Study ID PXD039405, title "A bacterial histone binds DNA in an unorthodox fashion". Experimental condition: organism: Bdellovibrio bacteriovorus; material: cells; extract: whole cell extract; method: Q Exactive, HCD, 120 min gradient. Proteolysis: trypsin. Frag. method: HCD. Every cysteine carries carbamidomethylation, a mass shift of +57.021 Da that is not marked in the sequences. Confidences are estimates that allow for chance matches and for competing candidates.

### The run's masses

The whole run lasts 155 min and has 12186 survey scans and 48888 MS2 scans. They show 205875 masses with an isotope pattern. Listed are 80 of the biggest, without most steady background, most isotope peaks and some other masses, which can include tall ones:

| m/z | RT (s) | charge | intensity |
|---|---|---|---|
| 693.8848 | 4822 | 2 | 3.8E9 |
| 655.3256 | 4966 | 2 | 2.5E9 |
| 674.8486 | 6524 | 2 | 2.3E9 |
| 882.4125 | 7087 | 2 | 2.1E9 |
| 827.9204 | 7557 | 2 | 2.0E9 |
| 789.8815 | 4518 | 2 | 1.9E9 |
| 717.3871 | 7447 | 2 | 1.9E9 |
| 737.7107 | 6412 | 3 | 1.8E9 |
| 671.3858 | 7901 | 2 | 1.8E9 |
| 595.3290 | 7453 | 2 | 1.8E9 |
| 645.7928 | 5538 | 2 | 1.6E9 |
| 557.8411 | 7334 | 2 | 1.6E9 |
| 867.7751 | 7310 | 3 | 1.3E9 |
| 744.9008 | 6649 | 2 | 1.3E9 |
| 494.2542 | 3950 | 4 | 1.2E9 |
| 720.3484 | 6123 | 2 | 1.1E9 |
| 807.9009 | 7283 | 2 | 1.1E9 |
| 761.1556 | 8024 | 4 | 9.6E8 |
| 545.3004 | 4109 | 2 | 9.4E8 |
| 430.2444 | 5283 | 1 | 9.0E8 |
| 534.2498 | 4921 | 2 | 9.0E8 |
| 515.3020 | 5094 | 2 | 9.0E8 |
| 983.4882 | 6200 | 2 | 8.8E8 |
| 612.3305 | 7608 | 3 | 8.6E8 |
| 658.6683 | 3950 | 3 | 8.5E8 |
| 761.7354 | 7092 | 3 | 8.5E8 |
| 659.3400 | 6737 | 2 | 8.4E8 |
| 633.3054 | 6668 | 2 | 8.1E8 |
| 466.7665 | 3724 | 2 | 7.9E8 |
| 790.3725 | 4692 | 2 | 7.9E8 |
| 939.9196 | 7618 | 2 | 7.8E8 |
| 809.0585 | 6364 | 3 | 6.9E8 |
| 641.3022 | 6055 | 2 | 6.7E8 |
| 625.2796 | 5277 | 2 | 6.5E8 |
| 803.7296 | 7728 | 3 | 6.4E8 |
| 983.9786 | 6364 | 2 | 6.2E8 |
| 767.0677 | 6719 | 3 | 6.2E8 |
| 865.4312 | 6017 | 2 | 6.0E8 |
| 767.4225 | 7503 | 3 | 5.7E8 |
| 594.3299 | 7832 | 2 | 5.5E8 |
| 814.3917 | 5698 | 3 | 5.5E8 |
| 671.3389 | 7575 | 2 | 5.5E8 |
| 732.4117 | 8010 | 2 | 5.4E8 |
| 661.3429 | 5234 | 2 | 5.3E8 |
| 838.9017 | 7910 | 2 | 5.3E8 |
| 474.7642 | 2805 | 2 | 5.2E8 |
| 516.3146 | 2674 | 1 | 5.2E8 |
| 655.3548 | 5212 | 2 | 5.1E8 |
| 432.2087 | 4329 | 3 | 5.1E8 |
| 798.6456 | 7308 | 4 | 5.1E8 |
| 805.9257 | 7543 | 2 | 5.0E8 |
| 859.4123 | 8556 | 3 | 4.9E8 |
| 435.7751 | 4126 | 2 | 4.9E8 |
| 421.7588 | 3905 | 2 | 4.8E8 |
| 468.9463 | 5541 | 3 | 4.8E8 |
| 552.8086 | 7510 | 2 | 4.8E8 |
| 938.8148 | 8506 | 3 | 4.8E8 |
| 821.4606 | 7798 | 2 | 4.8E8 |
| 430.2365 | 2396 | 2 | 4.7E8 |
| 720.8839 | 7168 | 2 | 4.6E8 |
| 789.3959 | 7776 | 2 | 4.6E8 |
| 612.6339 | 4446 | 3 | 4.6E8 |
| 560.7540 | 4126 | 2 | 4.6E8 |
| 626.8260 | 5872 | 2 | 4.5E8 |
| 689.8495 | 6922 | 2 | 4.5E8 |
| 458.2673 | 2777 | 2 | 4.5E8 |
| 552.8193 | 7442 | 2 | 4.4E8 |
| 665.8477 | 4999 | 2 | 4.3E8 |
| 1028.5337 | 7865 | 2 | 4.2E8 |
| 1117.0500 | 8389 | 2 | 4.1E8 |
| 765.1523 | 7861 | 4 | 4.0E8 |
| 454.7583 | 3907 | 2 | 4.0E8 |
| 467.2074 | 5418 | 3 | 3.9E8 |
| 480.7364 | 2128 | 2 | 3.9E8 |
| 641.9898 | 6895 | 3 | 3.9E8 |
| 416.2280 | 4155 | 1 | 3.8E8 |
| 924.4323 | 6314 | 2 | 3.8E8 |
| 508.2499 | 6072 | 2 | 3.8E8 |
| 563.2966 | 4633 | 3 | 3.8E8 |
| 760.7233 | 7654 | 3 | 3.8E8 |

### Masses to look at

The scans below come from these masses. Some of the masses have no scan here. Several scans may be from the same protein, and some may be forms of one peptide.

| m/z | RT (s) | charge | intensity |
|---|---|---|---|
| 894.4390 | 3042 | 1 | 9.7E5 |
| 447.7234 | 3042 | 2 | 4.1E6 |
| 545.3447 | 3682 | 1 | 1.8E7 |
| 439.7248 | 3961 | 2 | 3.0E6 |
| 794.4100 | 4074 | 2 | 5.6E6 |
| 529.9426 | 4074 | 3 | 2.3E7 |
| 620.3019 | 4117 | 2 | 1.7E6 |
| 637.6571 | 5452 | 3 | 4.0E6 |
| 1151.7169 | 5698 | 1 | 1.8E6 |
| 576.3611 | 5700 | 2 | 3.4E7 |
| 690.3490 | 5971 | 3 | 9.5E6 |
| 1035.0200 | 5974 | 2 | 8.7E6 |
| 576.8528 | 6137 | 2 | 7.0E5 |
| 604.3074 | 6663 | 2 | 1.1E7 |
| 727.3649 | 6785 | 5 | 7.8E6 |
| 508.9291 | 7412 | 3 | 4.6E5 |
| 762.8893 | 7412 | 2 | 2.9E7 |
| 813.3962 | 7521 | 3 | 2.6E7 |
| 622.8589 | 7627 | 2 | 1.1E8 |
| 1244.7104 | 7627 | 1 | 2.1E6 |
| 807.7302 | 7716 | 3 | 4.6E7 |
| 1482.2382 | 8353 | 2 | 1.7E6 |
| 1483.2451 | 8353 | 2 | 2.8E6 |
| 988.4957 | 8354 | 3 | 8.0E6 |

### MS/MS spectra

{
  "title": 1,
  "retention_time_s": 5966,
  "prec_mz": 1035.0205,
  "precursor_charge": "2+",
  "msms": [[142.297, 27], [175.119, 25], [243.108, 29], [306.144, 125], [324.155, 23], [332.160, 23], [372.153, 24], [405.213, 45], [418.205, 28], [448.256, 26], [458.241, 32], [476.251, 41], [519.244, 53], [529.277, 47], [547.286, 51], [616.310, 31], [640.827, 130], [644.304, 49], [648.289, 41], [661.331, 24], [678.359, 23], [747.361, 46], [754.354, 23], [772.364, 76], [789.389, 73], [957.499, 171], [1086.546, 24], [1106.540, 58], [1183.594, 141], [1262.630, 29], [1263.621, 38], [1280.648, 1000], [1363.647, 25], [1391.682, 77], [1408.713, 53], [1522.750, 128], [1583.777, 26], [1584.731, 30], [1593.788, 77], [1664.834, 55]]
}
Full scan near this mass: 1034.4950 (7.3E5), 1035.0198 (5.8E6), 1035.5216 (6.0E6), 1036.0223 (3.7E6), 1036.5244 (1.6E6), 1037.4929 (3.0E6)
Fragment assignments: 175.119 y1, 243.108 int NQ, 306.144 b3, 324.155 int PPE, 405.213 b4, 418.205 y4, 448.256 a5, 458.241 b5-H2O, 476.251 b5, 529.277 b6-H2O, 547.286 b6, 640.827 y12 2+, 644.304 b7-NH3, 648.289 y6, 661.331 b7, 747.361 y7, 772.364 b8-NH3, 789.389 b8, 957.499 y9, 1086.546 y10, 1183.594 y11, 1262.630 y12-H2O, 1263.621 y12-NH3, 1280.648 y12, 1391.682 y13-NH3, 1408.713 y13, 1522.750 y14, 1593.788 y15, 1664.834 y16
Candidate: TGFVAANQPPEPIVETGADR (confidence 99%)
From: Translation initiation factor IF-2 (infB, Q6MMS6)

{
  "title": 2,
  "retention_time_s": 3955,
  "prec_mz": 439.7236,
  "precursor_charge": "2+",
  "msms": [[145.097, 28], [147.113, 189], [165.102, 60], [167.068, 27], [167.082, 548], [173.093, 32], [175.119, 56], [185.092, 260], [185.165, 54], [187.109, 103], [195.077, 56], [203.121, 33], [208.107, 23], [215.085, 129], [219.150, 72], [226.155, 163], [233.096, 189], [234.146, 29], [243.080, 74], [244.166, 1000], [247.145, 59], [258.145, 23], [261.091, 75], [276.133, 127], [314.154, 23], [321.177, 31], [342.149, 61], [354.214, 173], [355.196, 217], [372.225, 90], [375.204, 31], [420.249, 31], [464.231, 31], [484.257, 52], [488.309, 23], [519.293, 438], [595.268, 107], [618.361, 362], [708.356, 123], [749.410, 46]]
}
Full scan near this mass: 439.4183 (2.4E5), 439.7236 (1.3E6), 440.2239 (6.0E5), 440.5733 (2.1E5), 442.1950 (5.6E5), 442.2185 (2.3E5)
Fragment assignments: 147.113 y1, 219.150 int VF-CO, 226.155 y2-H2O, 233.096 a2, 243.080 b2-H2O, 244.166 y2, 247.145 int VF, 261.091 b2, 276.133 int FQ, 342.149 b3-H2O, 354.214 y3-H2O, 355.196 y3-NH3, 372.225 y3, 375.204 y6 2+, 519.293 y4, 618.361 y5
Candidate: EMVFQPK (confidence 90%)
From: Translation initiation factor IF-2 (infB, Q6MMS6)

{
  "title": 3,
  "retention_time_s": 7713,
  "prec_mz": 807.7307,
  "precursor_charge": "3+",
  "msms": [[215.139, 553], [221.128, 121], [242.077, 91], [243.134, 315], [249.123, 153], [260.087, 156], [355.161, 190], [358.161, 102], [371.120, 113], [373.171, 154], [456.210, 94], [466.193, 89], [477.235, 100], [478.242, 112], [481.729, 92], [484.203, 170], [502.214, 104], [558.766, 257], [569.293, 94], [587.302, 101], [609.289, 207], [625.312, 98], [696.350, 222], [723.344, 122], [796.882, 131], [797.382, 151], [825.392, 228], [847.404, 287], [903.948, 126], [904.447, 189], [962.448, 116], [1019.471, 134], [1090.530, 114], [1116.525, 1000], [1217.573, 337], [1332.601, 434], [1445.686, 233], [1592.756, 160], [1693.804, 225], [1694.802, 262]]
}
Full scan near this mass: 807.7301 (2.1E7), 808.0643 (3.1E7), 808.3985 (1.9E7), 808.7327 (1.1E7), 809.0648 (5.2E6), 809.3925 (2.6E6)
Fragment assignments: 215.139 a2, 221.128 int TF-CO, 242.077 int DGS-H2O, 243.134 b2, 249.123 int TF, 260.087 int DGS, 358.161 b3, 373.171 int DGSL, 477.235 int TFLD, 478.242 y4, 481.729 y8 2+, 484.203 b5-H2O, 502.214 b5, 558.766 y10 2+, 609.289 y11 2+, 625.312 y5, 696.350 y6, 723.344 y13 2+, 796.882 y14 2+, 797.382 y14 2+ isotope, 825.392 y7, 847.404 y15 2+, 903.948 y16 2+, 904.447 y16 2+ isotope, 962.448 y8, 1019.471 y9, 1116.525 y10, 1217.573 y11, 1332.601 y12, 1445.686 y13, 1592.756 y14, 1693.804 y15, 1694.802 y15 isotope
Candidate: IEDGSLITFLDTPGHEAFTAMR (confidence 50%); LEDGSLITFLDTPGHEAFTAMR (confidence 50%)
The I/L forms fit the peaks equally well.
From: Translation initiation factor IF-2 (infB, Q6MMS6)

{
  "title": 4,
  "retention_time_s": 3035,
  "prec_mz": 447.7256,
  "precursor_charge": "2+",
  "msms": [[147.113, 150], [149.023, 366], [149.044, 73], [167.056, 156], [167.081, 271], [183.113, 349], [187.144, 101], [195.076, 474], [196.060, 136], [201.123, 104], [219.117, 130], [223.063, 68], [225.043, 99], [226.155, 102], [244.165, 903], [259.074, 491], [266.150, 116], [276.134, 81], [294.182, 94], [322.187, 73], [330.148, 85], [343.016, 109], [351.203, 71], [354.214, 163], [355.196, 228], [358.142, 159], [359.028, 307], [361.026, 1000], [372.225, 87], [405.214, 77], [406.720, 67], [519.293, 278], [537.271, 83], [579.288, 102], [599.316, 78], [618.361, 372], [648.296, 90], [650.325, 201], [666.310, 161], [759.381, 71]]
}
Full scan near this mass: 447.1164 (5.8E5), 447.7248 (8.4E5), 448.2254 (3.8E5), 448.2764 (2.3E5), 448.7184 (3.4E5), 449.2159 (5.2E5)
Relative to scan 2, the neutral mass is about 16.00 Da heavier. Recurring here: that scan's y1, y2, y3, y4 and y5.
Fragment assignments: 147.113 y1, 226.155 y2-H2O, 244.165 y2, 259.074 b2-H2O, 354.214 y3-H2O, 355.196 y3-NH3, 358.142 b3-H2O, 372.225 y3, 519.293 y4, 618.361 y5
Candidate: EM[Oxidation]VFQPK (confidence 90%)
From: Translation initiation factor IF-2 (infB, Q6MMS6)

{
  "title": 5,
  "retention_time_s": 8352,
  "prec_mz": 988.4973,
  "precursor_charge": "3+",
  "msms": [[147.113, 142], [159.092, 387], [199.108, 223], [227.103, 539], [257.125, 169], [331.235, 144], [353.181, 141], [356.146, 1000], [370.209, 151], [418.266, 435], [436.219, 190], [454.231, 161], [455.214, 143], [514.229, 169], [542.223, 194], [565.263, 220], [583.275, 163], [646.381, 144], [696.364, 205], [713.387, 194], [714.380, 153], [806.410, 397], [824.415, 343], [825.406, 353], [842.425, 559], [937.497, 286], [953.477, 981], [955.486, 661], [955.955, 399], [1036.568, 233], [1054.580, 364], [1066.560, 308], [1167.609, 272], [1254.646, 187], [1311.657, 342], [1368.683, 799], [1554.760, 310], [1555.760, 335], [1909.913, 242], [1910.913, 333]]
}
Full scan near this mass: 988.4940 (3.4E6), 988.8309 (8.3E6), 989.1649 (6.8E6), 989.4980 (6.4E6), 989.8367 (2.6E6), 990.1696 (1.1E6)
Fragment assignments: 147.113 y1, 159.092 immonium W, 199.108 int PE-CO, 227.103 int PE, 257.125 b2, 331.235 y3, 353.181 b3-NH3, 356.146 int PEE, 370.209 b3, 418.266 y4, 454.231 b4-NH3, 455.214 int VPEE, 542.223 int PEEW, 583.275 b5-NH3, 646.381 y6, 696.364 b6-NH3, 713.387 b6, 806.410 y7, 824.415 b7-H2O, 825.406 b7-NH3, 842.425 b7, 937.497 b8-H2O, 953.477 y8, 1036.568 b9-H2O, 1054.580 b9, 1066.560 y9, 1167.609 y10, 1254.646 y11, 1311.657 y12, 1368.683 y13, 1554.760 y14, 1555.760 y14 isotope, 1909.913 y17, 1910.913 y17 isotope
Candidate: QQLTELEIVPEEWGGSTIFCEVSALK (confidence 99%)
From: Translation initiation factor IF-2 (infB, Q6MMS6)

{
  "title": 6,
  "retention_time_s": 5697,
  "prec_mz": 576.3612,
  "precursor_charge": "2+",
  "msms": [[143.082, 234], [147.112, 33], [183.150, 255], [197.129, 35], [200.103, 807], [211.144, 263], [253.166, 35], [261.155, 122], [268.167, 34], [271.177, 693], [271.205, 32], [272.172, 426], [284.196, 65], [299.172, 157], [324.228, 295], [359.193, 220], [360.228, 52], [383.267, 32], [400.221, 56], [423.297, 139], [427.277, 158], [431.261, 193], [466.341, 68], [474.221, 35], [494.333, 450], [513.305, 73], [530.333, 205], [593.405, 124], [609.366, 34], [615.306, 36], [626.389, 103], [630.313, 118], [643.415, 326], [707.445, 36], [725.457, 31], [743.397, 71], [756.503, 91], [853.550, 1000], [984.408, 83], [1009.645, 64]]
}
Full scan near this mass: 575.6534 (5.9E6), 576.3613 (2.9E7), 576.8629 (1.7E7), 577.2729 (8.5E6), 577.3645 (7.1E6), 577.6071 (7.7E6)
Fragment assignments: 143.082 b2, 147.112 y1, 183.150 int PI-CO, 197.129 int VP, 200.103 b3, 211.144 int PI, 261.155 y2, 271.177 a4, 284.196 int IVA, 299.172 b4, 324.228 int PII, 360.228 y3, 383.267 int IVAV, 423.297 int VPII, 427.277 y8 2+, 431.261 y4, 494.333 int PIIVA, 513.305 y5-NH3, 530.333 y5, 593.405 int PIIVAV, 626.389 y6-NH3, 643.415 y6, 756.503 y7, 853.550 y8, 1009.645 y10
Candidate: AAGVPIIVAVNK (confidence 99%)
From: Translation initiation factor IF-2 (infB, Q6MMS6)

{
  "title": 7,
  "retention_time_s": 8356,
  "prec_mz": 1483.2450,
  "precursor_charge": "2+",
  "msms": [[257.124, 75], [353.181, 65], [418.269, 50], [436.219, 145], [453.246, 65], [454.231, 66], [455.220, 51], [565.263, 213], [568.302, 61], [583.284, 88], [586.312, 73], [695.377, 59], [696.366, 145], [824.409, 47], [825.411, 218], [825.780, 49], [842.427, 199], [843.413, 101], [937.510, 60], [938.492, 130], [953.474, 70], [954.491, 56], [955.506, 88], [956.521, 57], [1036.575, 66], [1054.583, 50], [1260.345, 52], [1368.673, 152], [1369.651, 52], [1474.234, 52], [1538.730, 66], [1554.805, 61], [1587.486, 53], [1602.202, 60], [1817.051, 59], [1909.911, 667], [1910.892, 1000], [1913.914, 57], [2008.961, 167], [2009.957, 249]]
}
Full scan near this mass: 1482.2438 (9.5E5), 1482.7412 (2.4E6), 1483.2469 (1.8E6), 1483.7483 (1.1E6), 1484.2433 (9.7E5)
Fragment assignments: 257.124 b2, 353.181 b3-NH3, 418.269 y4, 453.246 b4-H2O, 454.231 b4-NH3, 695.377 b6-H2O, 696.366 b6-NH3, 824.409 b7-H2O, 825.411 b7-NH3, 842.427 b7, 937.510 b8-H2O, 938.492 b8-NH3, 953.474 y8, 955.506 b8, 1036.575 b9-H2O, 1054.583 b9, 1368.673 y13, 1909.911 y17, 2008.961 y18, 2009.957 y18 isotope
Candidate: QQLTELEIVPEEWGGSTIFCEVSALK with an M+2 precursor (confidence 90%)
From: Translation initiation factor IF-2 (infB, Q6MMS6)

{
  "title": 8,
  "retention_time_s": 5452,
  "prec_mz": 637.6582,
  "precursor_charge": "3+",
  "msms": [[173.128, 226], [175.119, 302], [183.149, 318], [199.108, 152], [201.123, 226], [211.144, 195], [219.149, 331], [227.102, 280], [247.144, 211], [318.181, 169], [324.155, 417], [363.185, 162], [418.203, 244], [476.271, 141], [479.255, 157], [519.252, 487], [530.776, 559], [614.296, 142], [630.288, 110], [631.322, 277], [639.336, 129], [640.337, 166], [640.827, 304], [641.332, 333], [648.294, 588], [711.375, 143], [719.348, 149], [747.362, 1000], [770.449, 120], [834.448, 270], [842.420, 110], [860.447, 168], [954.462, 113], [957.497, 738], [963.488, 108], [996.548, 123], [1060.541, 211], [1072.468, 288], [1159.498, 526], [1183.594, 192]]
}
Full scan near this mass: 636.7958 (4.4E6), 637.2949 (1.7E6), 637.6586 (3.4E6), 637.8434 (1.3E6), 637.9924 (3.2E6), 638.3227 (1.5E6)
Compared with scan 1, the neutral mass is about 158.07 Da lighter. Recurring here: that scan's y1, y4, y6, y7, y9, y11 and y12 2+. Shifted by that mass: scan 1's b4 to 247.144 (b2 here), b5 to 318.181 (b3 here), b8 to 631.322 (b6 here).
Fragment assignments: 175.119 y1, 183.149 int PI-CO, 199.108 int PE-CO, 211.144 int PI, 219.149 a2, 227.102 int PE, 247.144 b2, 318.181 b3, 324.155 int PPE, 418.203 y4, 479.255 y9 2+, 519.252 y5, 614.296 b6-NH3, 630.288 y6-H2O, 631.322 b6, 640.827 y12 2+, 641.332 y12 2+ isotope, 648.294 y6, 747.362 y7, 860.447 y8, 954.462 b9, 957.497 y9, 1183.594 y11
Candidate: FVAANQPPEPIVETGADR (confidence 99%)
From: Translation initiation factor IF-2 (infB, Q6MMS6)

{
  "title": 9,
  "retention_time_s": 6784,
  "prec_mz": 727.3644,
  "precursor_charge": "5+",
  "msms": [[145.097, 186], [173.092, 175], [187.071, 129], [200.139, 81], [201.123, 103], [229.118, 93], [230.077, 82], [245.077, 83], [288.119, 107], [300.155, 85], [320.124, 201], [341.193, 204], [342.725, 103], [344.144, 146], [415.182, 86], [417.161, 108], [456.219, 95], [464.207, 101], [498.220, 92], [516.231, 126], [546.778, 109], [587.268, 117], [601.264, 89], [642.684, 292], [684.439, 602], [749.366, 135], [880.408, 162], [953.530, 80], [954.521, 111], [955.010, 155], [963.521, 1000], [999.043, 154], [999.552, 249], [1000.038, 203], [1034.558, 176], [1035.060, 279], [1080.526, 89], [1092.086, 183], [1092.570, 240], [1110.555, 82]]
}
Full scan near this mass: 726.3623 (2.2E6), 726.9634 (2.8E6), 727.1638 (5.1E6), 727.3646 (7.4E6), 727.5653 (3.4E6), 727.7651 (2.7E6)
Fragment assignments: 145.097 a2, 173.092 b2, 187.071 int AD, 201.123 int VT, 229.118 int EV, 245.077 int DE, 288.119 b3, 300.155 int EVA, 320.124 int FGD, 341.193 y3, 344.144 int DEV, 415.182 int ADEV, 417.161 b4, 456.219 y4, 498.220 b5-H2O, 516.231 b5, 587.268 b6, 642.684 y18 3+, 749.366 y7, 880.408 y8, 954.521 y18-H2O 2+, 955.010 y18-NH3 2+, 963.521 y18 2+, 999.043 y19 2+, 999.552 y19 2+ isotope, 1034.558 y20 2+, 1035.060 y20 2+ isotope, 1080.526 y10
Candidate: TADEVAEQTAFGDLDAAPVTRPPVVTVMGHVDHGK with an M+2 precursor (confidence 90%)
From: Translation initiation factor IF-2 (infB, Q6MMS6)

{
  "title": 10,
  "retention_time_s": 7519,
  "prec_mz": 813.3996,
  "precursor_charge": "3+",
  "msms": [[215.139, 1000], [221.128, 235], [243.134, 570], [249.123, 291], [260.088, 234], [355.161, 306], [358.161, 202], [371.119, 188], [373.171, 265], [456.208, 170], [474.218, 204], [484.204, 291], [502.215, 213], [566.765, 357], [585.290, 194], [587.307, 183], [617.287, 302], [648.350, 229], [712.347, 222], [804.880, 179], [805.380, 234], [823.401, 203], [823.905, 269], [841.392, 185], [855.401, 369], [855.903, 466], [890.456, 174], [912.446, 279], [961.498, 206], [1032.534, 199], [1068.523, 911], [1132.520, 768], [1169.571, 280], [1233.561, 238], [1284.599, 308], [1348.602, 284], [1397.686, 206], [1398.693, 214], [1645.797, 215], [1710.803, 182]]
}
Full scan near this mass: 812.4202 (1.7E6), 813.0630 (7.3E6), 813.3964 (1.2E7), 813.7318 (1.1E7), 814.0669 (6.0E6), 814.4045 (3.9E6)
Fragment assignments: 215.139 a2, 221.128 int TF-CO, 243.134 b2, 249.123 int TF, 260.088 int DGS, 358.161 b3, 373.171 int DGSL, 474.218 a5, 484.204 b5-H2O, 502.215 b5, 566.765 y10 2+, 585.290 y11-CH4SO 2+, 617.287 y11 2+, 648.350 y6-CH4SO, 712.347 y6, 804.880 y14 2+, 805.380 y14 2+ isotope, 823.401 y15-CH4SO 2+, 823.905 y15-CH4SO 2+ isotope, 841.392 y7, 855.401 y15 2+, 855.903 y15 2+ isotope, 1068.523 y10-CH4SO, 1132.520 y10, 1169.571 y11-CH4SO, 1233.561 y11, 1284.599 y12-CH4SO, 1348.602 y12, 1397.686 y13-CH4SO, 1398.693 y13-CH4SO isotope, 1645.797 y15-CH4SO
Candidate: IEDGSLITFLDTPGHEAFTAM[Oxidation]R with an M+1 precursor (confidence 75%); LEDGSLITFLDTPGHEAFTAM[Oxidation]R with an M+1 precursor (confidence 10%)
The I/L forms fit the peaks equally well.
From: Translation initiation factor IF-2 (infB, Q6MMS6)

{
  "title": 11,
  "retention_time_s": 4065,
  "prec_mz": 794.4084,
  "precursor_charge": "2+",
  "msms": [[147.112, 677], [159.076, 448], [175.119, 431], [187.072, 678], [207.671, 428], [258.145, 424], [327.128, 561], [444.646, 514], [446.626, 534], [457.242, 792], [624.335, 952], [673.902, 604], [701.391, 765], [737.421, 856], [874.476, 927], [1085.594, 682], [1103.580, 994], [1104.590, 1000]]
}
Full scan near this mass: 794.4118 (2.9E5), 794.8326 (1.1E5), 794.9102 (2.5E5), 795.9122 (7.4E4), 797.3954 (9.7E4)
Fragment assignments: 147.112 y1, 159.076 a2, 187.072 b2, 624.335 y6, 701.391 y14 2+, 737.421 y7, 874.476 y8, 1085.594 y10-H2O, 1103.580 y10, 1104.590 y10 isotope
Candidate: GEAGGITQHIGAYSVK (confidence 90%)
From: Translation initiation factor IF-2 (infB, Q6MMS6)

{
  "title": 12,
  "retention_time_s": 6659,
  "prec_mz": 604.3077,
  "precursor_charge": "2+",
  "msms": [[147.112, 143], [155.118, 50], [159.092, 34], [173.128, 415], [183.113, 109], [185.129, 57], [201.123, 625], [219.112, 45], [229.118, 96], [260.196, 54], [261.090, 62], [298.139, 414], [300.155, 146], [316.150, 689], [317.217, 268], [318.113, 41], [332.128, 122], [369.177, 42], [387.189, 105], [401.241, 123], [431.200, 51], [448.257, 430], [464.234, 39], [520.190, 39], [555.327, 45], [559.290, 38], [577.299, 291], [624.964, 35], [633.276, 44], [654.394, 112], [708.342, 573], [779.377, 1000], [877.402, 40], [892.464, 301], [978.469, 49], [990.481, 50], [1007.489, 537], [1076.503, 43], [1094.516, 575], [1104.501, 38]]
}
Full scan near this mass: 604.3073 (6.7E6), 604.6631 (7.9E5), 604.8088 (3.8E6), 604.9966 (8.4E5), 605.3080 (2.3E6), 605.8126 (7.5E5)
Fragment assignments: 147.112 y1, 173.128 a2, 183.113 b2-H2O, 185.129 int LA, 201.123 b2, 229.118 int DL, 260.196 y2, 261.090 int ME, 298.139 b3-H2O, 300.155 int DLA, 316.150 b3, 317.217 y3, 318.113 int EMG, 332.128 int AME, 387.189 int SDLA, 448.257 y4, 559.290 y5-H2O, 577.299 y5, 708.342 y6, 779.377 y7, 892.464 y8, 1007.489 y9, 1076.503 y10-H2O, 1094.516 y10
Candidate: LSDLAMEMGLK (confidence 99%)
From: Translation initiation factor IF-2 (infB, Q6MMS6)

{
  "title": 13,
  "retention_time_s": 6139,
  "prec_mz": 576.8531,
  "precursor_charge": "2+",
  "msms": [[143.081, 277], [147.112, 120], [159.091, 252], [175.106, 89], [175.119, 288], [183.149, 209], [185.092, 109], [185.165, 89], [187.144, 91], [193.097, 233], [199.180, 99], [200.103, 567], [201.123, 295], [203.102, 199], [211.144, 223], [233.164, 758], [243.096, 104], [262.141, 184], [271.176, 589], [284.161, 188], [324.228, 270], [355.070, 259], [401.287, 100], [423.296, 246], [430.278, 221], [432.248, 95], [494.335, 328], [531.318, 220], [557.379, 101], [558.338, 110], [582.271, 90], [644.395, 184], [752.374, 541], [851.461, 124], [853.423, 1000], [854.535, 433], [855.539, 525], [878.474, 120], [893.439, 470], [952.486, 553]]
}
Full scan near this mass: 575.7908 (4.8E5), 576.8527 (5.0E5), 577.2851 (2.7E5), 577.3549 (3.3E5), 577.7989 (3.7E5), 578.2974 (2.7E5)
Against scan 6, the neutral mass is about 0.98 Da heavier. Recurring here: that scan's b2, b3 and y1. Shifted by that mass: that scan's y2 to 262.141, y4 to 432.248, y5 to 531.318, y6 to 644.395, y8 to 854.535.
Fragment assignments: 143.081 b2, 147.112 y1, 200.103 b3, 262.141 y2, 432.248 y4, 531.318 y5, 644.395 y6, 854.535 y8
Candidate: AAGVPIIVAVN[Deamidated]K (confidence 99%)
From: Translation initiation factor IF-2 (infB, Q6MMS6)

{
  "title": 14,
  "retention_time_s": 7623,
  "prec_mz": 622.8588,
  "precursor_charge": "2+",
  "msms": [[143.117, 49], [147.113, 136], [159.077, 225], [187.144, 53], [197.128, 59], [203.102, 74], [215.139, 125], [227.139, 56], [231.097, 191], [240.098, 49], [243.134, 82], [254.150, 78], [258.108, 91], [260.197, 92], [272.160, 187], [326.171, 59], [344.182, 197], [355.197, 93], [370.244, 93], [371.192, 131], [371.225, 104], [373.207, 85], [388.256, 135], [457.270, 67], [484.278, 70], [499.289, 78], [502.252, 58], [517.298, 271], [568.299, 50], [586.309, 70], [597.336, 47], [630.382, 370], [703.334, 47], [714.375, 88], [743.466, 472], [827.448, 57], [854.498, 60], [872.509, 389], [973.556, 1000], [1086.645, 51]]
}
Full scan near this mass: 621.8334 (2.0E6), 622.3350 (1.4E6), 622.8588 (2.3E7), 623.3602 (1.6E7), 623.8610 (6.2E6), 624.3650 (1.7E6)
Fragment assignments: 147.113 y1, 159.077 b2, 187.144 int IT-CO, 197.128 int IT-H2O, 203.102 int TE-CO, 215.139 int IT, 231.097 int TE, 240.098 int EQ-H2O, 243.134 int EL, 254.150 b3-H2O, 258.108 int EQ, 260.197 y2, 272.160 b3, 326.171 int ITE-H2O, 344.182 int ITE, 355.197 b4-H2O, 370.244 y3-H2O, 371.192 int LEQ, 371.225 y3-NH3, 373.207 b4, 388.256 y3, 457.270 int ITEL, 484.278 int LLEQ, 499.289 y4-H2O, 502.252 b5, 517.298 y4, 630.382 y5, 743.466 y6, 854.498 y7-H2O, 872.509 y7, 973.556 y8, 1086.645 y9
Candidate: TGITELLEQIK (confidence 99%)
From: Translation initiation factor IF-2 (infB, Q6MMS6)

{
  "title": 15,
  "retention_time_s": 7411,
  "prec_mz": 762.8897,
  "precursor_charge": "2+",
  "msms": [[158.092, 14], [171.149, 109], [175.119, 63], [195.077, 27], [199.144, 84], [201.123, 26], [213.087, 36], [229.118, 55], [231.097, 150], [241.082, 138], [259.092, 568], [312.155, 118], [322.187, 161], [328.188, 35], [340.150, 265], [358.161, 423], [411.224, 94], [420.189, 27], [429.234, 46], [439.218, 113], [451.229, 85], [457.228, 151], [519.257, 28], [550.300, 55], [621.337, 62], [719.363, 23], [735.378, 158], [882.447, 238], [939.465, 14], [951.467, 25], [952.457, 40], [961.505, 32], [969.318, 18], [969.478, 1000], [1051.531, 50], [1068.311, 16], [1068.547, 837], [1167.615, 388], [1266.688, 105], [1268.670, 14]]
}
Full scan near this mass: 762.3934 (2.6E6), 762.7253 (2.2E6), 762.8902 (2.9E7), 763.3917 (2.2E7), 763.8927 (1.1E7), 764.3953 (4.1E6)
Fragment assignments: 158.092 y1-NH3, 171.149 int VV-CO, 175.119 y1, 199.144 int VV, 201.123 int EV-CO, 229.118 int EV, 231.097 a2, 241.082 b2-H2O, 259.092 b2, 322.187 y2, 328.188 int EVV, 340.150 b3-H2O, 358.161 b3, 420.189 int SFNA, 429.234 a4, 439.218 b4-H2O, 451.229 y3, 457.228 b4, 550.300 y4, 621.337 y5, 735.378 y6, 882.447 y7, 951.467 y8-H2O, 952.457 y8-NH3, 969.478 y8, 1068.547 y9, 1167.615 y10, 1266.688 y11
Candidate: EEVVVSFNAVEFR (confidence 99%)
From: Translation initiation factor IF-2 (infB, Q6MMS6)

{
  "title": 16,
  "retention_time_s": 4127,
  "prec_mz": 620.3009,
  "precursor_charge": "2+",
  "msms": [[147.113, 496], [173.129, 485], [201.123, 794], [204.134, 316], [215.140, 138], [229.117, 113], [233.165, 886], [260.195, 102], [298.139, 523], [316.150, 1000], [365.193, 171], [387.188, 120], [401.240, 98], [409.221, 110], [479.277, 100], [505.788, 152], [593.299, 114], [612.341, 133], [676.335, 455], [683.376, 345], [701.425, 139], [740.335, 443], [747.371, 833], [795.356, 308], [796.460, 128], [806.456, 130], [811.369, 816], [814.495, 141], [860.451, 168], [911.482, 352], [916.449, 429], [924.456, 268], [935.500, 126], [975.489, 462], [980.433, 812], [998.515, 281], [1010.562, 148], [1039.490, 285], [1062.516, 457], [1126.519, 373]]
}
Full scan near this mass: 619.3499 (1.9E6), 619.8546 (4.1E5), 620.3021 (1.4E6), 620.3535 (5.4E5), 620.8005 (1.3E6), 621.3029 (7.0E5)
Against scan 12, this peptide measures about 31.99 Da heavier. Shared peaks include scan 12's b2, b3, y1 and y2. Moved by the same mass: that scan's y6 to 740.335, y7 to 811.369, y8 to 924.456, y9 to 1039.490, y10 to 1126.519.
Fragment assignments: 147.113 y1, 173.129 a2, 201.123 b2, 229.117 int DL, 260.195 y2, 298.139 b3-H2O, 316.150 b3, 387.188 int SDLA, 593.299 y5, 676.335 y6-CH4SO, 740.335 y6, 747.371 y7-CH4SO, 811.369 y7, 860.451 y8-CH4SO, 924.456 y8, 975.489 y9-CH4SO, 1039.490 y9, 1062.516 y10-CH4SO, 1126.519 y10
Candidate: LSDLAM[Oxidation]EM[Oxidation]GLK (confidence 99%)
From: Translation initiation factor IF-2 (infB, Q6MMS6)

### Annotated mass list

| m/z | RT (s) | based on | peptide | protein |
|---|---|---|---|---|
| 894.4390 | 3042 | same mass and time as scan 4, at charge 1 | EM[Oxidation]VFQPK | infB |
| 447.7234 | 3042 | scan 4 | EM[Oxidation]VFQPK | infB |
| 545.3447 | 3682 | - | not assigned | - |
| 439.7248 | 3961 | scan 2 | EMVFQPK | infB |
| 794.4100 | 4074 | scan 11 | GEAGGITQHIGAYSVK | infB |
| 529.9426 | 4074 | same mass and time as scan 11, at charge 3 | GEAGGITQHIGAYSVK | infB |
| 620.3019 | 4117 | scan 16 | LSDLAM[Oxidation]EM[Oxidation]GLK | infB |
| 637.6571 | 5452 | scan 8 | FVAANQPPEPIVETGADR | infB |
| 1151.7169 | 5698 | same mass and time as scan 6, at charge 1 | AAGVPIIVAVNK | infB |
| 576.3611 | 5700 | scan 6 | AAGVPIIVAVNK | infB |
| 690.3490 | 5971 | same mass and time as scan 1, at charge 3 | TGFVAANQPPEPIVETGADR | infB |
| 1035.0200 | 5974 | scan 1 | TGFVAANQPPEPIVETGADR | infB |
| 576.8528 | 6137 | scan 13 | AAGVPIIVAVN[Deamidated]K | infB |
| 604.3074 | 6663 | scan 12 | LSDLAMEMGLK | infB |
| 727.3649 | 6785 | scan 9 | TADEVAEQTAFGDLDAAPVTRPPVVTVMGHVDHGK with an M+2 precursor | infB |
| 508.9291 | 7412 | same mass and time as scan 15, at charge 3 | EEVVVSFNAVEFR | infB |
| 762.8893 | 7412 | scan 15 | EEVVVSFNAVEFR | infB |
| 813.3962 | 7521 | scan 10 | IEDGSLITFLDTPGHEAFTAM[Oxidation]R with an M+1 precursor (I or L uncertain) | infB |
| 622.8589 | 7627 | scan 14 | TGITELLEQIK | infB |
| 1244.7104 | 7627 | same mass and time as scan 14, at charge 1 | TGITELLEQIK | infB |
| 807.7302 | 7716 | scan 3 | IEDGSLITFLDTPGHEAFTAMR (I or L uncertain) | infB |
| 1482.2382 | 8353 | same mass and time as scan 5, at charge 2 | QQLTELEIVPEEWGGSTIFCEVSALK | infB |
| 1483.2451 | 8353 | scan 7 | QQLTELEIVPEEWGGSTIFCEVSALK with an M+2 precursor | infB |
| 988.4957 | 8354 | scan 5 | QQLTELEIVPEEWGGSTIFCEVSALK | infB |

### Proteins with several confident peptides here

- Scans 1, 2, 3, 4, 5, 6, 7, 8, 9, 10, 11, 12, 13, 14, 15 and 16: 11 peptides of Translation initiation factor IF-2 (infB, Q6MMS6). These scans cover residues 292-311, 343-355, 358-364, 397-407, 450-484, 499-536, 569-580, 593-618 and 620-630 of its 975 residues.